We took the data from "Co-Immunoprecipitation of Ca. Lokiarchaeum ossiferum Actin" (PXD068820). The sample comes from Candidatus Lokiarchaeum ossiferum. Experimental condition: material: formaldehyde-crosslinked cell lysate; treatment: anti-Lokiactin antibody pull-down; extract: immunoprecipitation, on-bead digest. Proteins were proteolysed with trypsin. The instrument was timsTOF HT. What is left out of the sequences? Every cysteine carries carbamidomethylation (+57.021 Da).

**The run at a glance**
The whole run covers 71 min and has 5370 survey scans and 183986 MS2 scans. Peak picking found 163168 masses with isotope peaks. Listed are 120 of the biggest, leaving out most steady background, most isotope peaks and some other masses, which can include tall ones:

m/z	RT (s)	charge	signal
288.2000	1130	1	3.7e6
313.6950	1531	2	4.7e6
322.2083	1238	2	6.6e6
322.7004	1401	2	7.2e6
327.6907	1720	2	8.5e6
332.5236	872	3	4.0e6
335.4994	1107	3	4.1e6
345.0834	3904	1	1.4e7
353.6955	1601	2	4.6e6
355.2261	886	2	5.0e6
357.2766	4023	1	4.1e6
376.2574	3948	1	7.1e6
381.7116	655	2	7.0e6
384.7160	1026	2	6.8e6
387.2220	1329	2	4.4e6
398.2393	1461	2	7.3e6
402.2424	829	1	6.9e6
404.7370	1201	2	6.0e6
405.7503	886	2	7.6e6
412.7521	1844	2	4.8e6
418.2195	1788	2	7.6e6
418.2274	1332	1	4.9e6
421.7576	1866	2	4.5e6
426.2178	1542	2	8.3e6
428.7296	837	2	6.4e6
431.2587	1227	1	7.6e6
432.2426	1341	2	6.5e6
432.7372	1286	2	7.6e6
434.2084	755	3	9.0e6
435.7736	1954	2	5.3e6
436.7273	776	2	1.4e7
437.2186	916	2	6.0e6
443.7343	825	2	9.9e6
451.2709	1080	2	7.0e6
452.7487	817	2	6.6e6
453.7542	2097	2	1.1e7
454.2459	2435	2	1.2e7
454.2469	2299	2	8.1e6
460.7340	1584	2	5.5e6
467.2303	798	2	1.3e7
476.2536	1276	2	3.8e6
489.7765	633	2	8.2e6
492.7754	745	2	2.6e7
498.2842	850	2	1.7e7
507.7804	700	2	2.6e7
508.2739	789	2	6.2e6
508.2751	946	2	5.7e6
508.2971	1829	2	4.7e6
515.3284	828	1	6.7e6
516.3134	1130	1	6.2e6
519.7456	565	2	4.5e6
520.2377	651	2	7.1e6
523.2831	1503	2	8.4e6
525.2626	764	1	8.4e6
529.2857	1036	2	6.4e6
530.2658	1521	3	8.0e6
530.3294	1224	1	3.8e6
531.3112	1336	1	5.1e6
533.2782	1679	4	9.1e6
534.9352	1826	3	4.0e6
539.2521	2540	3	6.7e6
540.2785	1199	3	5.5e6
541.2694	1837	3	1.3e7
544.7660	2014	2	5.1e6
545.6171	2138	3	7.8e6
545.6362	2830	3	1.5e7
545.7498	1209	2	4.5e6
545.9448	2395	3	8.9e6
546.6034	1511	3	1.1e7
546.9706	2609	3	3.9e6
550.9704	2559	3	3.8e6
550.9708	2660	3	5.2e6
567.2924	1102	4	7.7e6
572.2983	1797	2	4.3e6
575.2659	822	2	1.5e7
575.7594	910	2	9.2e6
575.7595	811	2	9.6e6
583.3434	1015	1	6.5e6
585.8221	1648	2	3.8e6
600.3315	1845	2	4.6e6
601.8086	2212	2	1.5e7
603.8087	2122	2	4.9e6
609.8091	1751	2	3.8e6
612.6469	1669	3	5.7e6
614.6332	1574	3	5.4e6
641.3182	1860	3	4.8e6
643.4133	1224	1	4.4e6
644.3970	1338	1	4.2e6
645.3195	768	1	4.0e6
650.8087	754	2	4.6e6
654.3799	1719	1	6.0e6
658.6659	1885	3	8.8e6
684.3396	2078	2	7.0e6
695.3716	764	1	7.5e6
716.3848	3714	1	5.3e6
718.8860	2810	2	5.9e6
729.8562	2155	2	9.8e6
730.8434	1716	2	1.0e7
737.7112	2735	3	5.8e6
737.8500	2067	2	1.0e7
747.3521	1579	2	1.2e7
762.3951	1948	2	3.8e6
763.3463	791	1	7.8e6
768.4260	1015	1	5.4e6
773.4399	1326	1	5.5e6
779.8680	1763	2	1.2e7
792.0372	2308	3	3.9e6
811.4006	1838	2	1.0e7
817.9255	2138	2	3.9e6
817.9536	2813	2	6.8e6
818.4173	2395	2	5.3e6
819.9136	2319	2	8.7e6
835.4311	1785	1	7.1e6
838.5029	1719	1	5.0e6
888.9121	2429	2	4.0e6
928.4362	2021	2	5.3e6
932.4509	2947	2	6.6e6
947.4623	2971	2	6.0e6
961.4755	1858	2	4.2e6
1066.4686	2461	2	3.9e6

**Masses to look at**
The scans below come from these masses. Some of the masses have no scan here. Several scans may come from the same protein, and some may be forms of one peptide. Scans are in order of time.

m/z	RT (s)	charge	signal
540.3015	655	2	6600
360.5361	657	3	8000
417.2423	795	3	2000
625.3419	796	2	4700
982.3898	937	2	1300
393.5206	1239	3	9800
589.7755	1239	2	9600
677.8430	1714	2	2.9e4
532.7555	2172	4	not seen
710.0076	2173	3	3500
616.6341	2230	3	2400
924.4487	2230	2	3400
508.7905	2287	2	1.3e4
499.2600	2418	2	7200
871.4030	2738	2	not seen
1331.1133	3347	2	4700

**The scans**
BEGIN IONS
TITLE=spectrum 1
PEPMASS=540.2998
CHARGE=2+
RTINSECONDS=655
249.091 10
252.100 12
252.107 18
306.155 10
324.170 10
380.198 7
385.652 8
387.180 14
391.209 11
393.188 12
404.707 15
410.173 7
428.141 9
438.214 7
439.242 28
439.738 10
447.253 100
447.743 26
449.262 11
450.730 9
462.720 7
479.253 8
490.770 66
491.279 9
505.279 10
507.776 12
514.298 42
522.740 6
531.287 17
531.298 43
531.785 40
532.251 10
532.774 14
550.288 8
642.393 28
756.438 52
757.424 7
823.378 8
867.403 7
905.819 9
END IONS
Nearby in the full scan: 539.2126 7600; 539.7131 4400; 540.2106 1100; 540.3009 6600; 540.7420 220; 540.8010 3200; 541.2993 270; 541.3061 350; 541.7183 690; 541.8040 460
Matched peaks: y4 (514.298), y5 (642.393), y6 (756.438), y7²⁺ (447.253), y8²⁺ (490.770), b3 (324.170), b4 (438.214), b3-H2O (306.155), p-H2O²⁺ (531.298), p-NH3²⁺ (531.785)
Matches: {"VSHNKPLER": "confident, 99%"}
From: CoB--CoM heterodisulfide reductase iron-sulfur subunit A (NEF87_002030, A0ABY6HQG4)

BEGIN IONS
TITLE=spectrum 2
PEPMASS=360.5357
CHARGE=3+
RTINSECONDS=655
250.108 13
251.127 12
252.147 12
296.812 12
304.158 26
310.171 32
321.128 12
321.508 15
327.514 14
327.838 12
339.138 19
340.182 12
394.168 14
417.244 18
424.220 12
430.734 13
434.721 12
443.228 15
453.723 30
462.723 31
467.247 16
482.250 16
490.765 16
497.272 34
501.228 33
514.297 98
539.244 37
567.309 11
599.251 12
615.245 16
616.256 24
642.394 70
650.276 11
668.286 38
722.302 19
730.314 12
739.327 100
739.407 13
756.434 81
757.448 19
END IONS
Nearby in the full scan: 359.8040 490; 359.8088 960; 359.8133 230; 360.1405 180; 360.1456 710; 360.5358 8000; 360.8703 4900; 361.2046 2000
Same neutral mass as scan 1, in a different charge state and at about the same time. The peaks in common include that scan's y4, y5, y6 and y8²⁺.
Matched peaks: y2 (304.158), y3 (417.244), y4 (514.297), y5 (642.394), y6 (756.434), y8²⁺ (490.765), y8³⁺ (327.514), y4-NH3 (497.272), y6-NH3 (739.407), y8-NH3²⁺ (482.250), int SHN-H2O (321.128), int SHN (339.138)
Matches: {"VSHNKPLER": "confident, 99%"}
From: CoB--CoM heterodisulfide reductase iron-sulfur subunit A (NEF87_002030, A0ABY6HQG4)

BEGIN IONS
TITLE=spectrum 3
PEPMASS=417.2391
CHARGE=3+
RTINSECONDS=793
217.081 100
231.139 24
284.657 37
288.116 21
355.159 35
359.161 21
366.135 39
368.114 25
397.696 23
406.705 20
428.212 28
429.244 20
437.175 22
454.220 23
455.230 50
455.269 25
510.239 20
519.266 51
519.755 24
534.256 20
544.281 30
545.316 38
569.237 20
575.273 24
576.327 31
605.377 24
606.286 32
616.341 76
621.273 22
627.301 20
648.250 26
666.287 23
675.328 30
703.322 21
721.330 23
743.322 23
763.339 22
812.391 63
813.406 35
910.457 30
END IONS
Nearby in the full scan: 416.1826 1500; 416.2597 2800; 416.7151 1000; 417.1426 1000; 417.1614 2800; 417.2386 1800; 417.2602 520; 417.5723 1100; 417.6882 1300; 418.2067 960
Matched peaks: y7 (812.391), y7²⁺ (406.705), y8²⁺ (455.230), y9²⁺ (519.266), y4-H2O (455.269), y7-H2O²⁺ (397.696)
Matches: {"VIKPSDHQTPK": "fairly confident, 85%", "another sequence or form": "doubtful, 15%"}
From: CoB--CoM heterodisulfide reductase iron-sulfur subunit A (NEF87_002030, A0ABY6HQG4)

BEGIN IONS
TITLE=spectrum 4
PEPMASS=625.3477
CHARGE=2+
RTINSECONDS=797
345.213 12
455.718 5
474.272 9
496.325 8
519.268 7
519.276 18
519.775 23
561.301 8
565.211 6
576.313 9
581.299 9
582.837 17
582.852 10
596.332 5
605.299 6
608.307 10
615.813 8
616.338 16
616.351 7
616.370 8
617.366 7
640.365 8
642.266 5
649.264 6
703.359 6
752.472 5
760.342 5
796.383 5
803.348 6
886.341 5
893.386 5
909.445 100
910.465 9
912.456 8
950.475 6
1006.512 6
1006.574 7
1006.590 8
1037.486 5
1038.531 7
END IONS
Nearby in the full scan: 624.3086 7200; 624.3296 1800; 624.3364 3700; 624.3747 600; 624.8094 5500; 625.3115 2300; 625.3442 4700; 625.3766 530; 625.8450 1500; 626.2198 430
Matched peaks: y3 (345.213), y8 (909.445), y9²⁺ (519.276), b6 (640.365), p-H2O²⁺ (616.338)
Matches: {"VIKPSDHQTPK": "confident, 99%"}
From: CoB--CoM heterodisulfide reductase iron-sulfur subunit A (NEF87_002030, A0ABY6HQG4)

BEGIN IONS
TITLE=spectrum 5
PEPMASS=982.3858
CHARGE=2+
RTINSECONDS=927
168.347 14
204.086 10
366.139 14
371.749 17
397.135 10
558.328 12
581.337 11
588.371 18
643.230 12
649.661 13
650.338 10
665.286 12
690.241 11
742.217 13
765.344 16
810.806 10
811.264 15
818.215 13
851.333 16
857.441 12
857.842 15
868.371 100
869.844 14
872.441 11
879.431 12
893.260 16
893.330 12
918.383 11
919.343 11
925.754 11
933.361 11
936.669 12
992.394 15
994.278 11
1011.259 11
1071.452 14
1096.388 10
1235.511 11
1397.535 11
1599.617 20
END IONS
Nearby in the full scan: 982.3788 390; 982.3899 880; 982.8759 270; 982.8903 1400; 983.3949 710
Matched peaks: nothing assigned
Matches: no reliable match

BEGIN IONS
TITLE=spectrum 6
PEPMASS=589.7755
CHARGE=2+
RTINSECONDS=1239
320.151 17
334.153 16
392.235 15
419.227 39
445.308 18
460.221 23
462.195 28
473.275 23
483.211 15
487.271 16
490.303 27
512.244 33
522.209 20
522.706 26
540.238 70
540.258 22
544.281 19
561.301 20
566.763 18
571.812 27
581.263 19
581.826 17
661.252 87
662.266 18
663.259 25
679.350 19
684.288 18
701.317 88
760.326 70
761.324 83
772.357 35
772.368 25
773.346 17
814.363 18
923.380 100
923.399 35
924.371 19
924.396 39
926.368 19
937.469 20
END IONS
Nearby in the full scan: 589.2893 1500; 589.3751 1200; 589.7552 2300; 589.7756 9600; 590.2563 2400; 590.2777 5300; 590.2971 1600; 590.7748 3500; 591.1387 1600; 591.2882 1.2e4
Matched peaks: y5 (661.252), y6 (760.326), y7 (923.380), y7²⁺ (462.195), y9²⁺ (540.238), b4 (419.227), y4-H2O (483.211), p-NH3²⁺ (581.263)
Matches: {"VGVYVCHCGK": "fairly confident, 90%"}
From: CoB--CoM heterodisulfide reductase iron-sulfur subunit A (NEF87_002030, A0ABY6HQG4)

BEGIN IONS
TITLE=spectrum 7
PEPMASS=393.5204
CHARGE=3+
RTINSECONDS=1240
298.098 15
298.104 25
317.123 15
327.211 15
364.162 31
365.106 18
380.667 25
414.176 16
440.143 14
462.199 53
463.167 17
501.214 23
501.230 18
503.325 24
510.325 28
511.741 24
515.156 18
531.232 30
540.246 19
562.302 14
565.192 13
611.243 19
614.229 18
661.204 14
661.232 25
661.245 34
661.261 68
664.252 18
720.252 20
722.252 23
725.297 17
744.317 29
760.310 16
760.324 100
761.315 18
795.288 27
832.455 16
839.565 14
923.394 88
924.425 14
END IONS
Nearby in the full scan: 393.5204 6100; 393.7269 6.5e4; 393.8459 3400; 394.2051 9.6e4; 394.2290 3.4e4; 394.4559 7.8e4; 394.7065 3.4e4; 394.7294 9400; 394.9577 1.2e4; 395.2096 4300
The same neutral mass as scan 6, at another charge and at about the same time. Recurring here: scan 6's y5, y6, y7, y7²⁺ and y9²⁺.
Matched peaks: y3 (364.162), y4 (501.230), y5 (661.261), y6 (760.324), y6²⁺ (380.667), y7 (923.394), y7²⁺ (462.199), y8²⁺ (511.741), y9²⁺ (540.246), int CH (298.098), int CHCG (515.156)
Matches: {"VGVYVCHCGK": "confident, 99%"}
From: CoB--CoM heterodisulfide reductase iron-sulfur subunit A (NEF87_002030, A0ABY6HQG4)

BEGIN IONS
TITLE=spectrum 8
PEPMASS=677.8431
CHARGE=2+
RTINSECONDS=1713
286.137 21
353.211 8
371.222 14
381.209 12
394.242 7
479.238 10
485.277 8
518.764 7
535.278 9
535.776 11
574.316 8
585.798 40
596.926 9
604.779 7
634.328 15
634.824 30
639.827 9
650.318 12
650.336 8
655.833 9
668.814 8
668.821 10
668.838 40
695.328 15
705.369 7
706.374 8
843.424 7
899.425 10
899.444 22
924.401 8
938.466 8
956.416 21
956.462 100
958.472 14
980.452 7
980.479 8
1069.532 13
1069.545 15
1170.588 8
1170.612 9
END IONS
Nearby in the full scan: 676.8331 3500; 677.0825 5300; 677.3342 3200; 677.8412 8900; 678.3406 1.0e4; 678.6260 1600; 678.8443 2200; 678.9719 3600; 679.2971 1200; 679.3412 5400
Matched peaks: y5 (574.316), y6 (705.369), y8 (899.444), y9 (956.462), y10 (1069.545), y10²⁺ (535.278), y11 (1170.588), y11²⁺ (585.798), y12²⁺ (634.328), b3 (286.137), b7 (650.318), b10 (980.452), b12²⁺ (604.779), y4-H2O (485.277), y9-H2O (938.466), b4-H2O (381.209), p-H2O²⁺ (668.838), y10²⁺ iso1 (535.776)
Matches: {"SPTIGGHMAQLDK": "confident, 99%"}
From: CoB--CoM heterodisulfide reductase iron-sulfur subunit A (NEF87_002030, A0ABY6HQG4)

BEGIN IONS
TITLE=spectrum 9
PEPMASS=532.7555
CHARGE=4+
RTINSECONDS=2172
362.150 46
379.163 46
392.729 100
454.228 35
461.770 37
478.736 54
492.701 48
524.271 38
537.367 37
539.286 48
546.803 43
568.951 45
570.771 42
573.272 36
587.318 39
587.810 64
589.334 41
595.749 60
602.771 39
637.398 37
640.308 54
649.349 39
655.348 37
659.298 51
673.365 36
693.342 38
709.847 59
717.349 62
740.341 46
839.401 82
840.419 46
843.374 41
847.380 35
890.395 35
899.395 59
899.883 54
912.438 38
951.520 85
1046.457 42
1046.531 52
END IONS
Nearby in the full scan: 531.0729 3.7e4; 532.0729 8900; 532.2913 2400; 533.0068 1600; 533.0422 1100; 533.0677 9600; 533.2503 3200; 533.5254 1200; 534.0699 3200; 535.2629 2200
Matched peaks: y8²⁺ (392.729), y13²⁺ (709.847), b16²⁺ (899.395), b10-NH3²⁺ (595.749), b16-H2O²⁺ (890.395)
Matches: {"EHASWVNMHDHPGALDIAK": "tentative, 60%", "another sequence or form": "tentative, 40%"}
From: CoB--CoM heterodisulfide reductase iron-sulfur subunit A (NEF87_002030, A0ABY6HQG4), if the peptide is right

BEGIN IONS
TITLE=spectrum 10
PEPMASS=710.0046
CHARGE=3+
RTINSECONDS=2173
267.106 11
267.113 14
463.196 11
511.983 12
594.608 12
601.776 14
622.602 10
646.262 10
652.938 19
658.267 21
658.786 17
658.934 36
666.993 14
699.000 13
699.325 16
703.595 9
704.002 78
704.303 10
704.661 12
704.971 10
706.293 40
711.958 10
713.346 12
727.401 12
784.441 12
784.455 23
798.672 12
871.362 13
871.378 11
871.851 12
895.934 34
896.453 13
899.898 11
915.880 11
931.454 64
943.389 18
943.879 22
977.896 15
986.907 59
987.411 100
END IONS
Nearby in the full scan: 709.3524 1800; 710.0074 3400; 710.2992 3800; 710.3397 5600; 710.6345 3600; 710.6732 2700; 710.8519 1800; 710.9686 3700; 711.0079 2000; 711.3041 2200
Matched peaks: y8 (784.455), y16²⁺ (895.934), y17²⁺ (931.454), y18³⁺ (666.993), b2 (267.106), p-H2O³⁺ (704.002)
Matches: {"EHASWVNMHDHPGALDIAK": "tentative, 60%", "another sequence or form": "tentative, 40%"}
From: CoB--CoM heterodisulfide reductase iron-sulfur subunit A (NEF87_002030, A0ABY6HQG4), if the peptide is right

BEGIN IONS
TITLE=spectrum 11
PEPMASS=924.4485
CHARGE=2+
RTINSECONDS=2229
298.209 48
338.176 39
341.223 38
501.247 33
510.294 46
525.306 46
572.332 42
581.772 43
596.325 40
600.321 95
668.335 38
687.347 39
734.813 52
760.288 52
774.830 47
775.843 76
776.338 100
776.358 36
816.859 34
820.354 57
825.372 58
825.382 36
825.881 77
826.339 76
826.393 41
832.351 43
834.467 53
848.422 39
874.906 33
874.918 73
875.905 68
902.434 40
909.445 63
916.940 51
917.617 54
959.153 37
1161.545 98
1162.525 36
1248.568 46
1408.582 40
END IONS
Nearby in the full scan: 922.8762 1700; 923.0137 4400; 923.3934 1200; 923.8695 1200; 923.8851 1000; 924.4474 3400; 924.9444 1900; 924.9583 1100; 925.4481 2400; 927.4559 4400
Matched peaks: y2 (338.176), y6 (820.354), y9 (1161.545), y10 (1248.568), y11 (1408.582), y13²⁺ (775.843), y14²⁺ (825.372), y15²⁺ (874.906), b3 (298.209), b6 (600.321), b7 (687.347), y14-NH3²⁺ (816.859), y13²⁺ iso1 (776.338)
Matches: {"VVVAACSPLMHEDTYR": "confident, 99%"}
From: CoB--CoM heterodisulfide reductase iron-sulfur subunit A (NEF87_002030, A0ABY6HQG4)

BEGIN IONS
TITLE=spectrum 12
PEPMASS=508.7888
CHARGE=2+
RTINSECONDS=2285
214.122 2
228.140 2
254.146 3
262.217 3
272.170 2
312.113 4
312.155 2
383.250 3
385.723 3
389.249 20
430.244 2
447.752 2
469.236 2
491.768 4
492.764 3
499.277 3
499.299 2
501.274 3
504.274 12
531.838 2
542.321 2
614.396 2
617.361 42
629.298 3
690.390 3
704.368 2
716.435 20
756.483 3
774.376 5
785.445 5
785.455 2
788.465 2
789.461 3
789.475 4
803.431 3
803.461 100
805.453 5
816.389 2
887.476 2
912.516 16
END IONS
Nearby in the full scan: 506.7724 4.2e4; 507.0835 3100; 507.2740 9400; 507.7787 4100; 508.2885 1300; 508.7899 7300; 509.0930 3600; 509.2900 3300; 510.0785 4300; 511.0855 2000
Matched peaks: y3 (389.249), y4 (504.274), y5 (617.361), y6 (716.435), y7 (803.461), b2 (214.122), y7-H2O (785.455)
Matches: {"NVSVIDTLR": "confident, 99%"}
From: CoB--CoM heterodisulfide reductase iron-sulfur subunit A (NEF87_002030, A0ABY6HQG4)

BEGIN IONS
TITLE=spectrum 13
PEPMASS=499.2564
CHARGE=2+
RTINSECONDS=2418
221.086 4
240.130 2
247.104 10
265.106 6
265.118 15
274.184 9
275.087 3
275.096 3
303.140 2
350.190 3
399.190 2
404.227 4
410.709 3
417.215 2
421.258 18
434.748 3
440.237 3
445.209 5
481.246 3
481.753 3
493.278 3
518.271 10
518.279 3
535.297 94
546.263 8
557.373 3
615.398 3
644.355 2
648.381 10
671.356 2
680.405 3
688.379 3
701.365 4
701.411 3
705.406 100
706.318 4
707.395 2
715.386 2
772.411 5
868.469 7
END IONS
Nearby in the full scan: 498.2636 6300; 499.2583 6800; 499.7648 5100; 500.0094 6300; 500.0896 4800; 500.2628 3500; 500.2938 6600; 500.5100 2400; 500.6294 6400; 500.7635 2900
Matched peaks: y2 (274.184), y3 (421.258), y4 (535.297), y5 (648.381), y6 (705.406), y7 (868.469), y3-NH3 (404.227), y4-NH3 (518.271), y6-NH3 (688.379), b4-H2O (445.209), b6-H2O (706.318), a2 (265.118)
Matches: {"EYGINFVR": "confident, 99%"}
From: CoB--CoM heterodisulfide reductase iron-sulfur subunit A (NEF87_002030, A0ABY6HQG4)

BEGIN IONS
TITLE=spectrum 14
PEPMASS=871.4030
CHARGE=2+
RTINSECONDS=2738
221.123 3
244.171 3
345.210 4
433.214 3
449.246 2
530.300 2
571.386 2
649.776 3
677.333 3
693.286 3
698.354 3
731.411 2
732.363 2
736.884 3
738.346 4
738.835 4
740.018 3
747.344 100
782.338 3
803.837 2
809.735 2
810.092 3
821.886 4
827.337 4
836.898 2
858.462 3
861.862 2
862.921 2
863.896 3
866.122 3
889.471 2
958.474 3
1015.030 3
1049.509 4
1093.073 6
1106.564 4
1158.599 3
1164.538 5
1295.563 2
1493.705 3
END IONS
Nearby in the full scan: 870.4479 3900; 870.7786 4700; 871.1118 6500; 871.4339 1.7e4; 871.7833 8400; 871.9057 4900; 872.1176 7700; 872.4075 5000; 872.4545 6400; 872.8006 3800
Matched peaks: y3 (345.210), y5 (571.386), y6 (731.411), y8 (889.471), y9 (1049.509), y10 (1164.538), y11 (1295.563), y13 (1493.705), y13²⁺ (747.344), b6 (693.286), y13-H2O²⁺ (738.346), y13-NH3²⁺ (738.835)
Matches: {"TFPTMDCSACIITPK": "fairly confident, 90%", "TFPTMDCSACILTPK": "doubtful, 10%"}
From: CoB--CoM heterodisulfide reductase iron-sulfur subunit A (NEF87_002030, A0ABY6HQG4)

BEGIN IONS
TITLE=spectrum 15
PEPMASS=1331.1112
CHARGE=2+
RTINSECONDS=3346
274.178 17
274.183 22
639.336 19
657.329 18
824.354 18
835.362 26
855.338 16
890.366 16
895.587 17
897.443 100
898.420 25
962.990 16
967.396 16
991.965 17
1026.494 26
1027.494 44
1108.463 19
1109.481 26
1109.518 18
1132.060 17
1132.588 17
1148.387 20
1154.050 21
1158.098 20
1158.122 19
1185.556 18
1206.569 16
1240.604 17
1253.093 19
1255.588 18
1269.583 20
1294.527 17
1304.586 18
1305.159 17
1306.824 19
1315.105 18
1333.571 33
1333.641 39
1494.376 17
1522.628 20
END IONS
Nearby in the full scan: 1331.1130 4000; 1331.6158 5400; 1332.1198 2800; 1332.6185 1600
Matched peaks: y2 (274.183), y7 (897.443), y8 (1026.494), b9 (835.362), b12 (1108.463), b14 (1294.527), b16 (1522.628)
Matches: {"AAASSADNFMAAGEVEIEPYYAEVR": "fairly confident, 90%"}
From: CoB--CoM heterodisulfide reductase iron-sulfur subunit A (NEF87_002030, A0ABY6HQG4)

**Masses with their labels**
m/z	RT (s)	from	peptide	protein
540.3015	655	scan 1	VSHNKPLER	CoB--CoM heterodisulfide reductase iron-sulfur subunit A (A0ABY6HQG4)
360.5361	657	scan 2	VSHNKPLER	CoB--CoM heterodisulfide reductase iron-sulfur subunit A (A0ABY6HQG4)
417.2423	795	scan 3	VIKPSDHQTPK	CoB--CoM heterodisulfide reductase iron-sulfur subunit A (A0ABY6HQG4)
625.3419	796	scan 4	VIKPSDHQTPK	CoB--CoM heterodisulfide reductase iron-sulfur subunit A (A0ABY6HQG4)
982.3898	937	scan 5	unknown	-
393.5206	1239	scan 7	VGVYVCHCGK	CoB--CoM heterodisulfide reductase iron-sulfur subunit A (A0ABY6HQG4)
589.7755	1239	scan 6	VGVYVCHCGK	CoB--CoM heterodisulfide reductase iron-sulfur subunit A (A0ABY6HQG4)
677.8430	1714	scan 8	SPTIGGHMAQLDK	CoB--CoM heterodisulfide reductase iron-sulfur subunit A (A0ABY6HQG4)
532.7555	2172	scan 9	EHASWVNMHDHPGALDIAK (uncertain)	CoB--CoM heterodisulfide reductase iron-sulfur subunit A (A0ABY6HQG4), if the peptide is right
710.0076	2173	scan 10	EHASWVNMHDHPGALDIAK (uncertain)	CoB--CoM heterodisulfide reductase iron-sulfur subunit A (A0ABY6HQG4), if the peptide is right
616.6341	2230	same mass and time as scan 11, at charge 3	VVVAACSPLMHEDTYR	CoB--CoM heterodisulfide reductase iron-sulfur subunit A (A0ABY6HQG4)
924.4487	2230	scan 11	VVVAACSPLMHEDTYR	CoB--CoM heterodisulfide reductase iron-sulfur subunit A (A0ABY6HQG4)
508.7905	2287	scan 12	NVSVIDTLR	CoB--CoM heterodisulfide reductase iron-sulfur subunit A (A0ABY6HQG4)
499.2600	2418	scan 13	EYGINFVR	CoB--CoM heterodisulfide reductase iron-sulfur subunit A (A0ABY6HQG4)
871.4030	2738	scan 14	TFPTMDCSACIITPK	CoB--CoM heterodisulfide reductase iron-sulfur subunit A (A0ABY6HQG4)
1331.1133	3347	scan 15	AAASSADNFMAAGEVEIEPYYAEVR	CoB--CoM heterodisulfide reductase iron-sulfur subunit A (A0ABY6HQG4)

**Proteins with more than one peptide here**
- Scans 1, 2, 3, 4, 6, 7, 8, 11, 12, 13, 14 and 15: 9 peptides of CoB--CoM heterodisulfide reductase iron-sulfur subunit A (NEF87_002030, A0ABY6HQG4). These scans cover residues 9-18, 69-84, 132-140, 177-204, 371-381, 450-457, 558-582 and 608-616 of its 661 residues. Scans 9 and 10 may belong here too.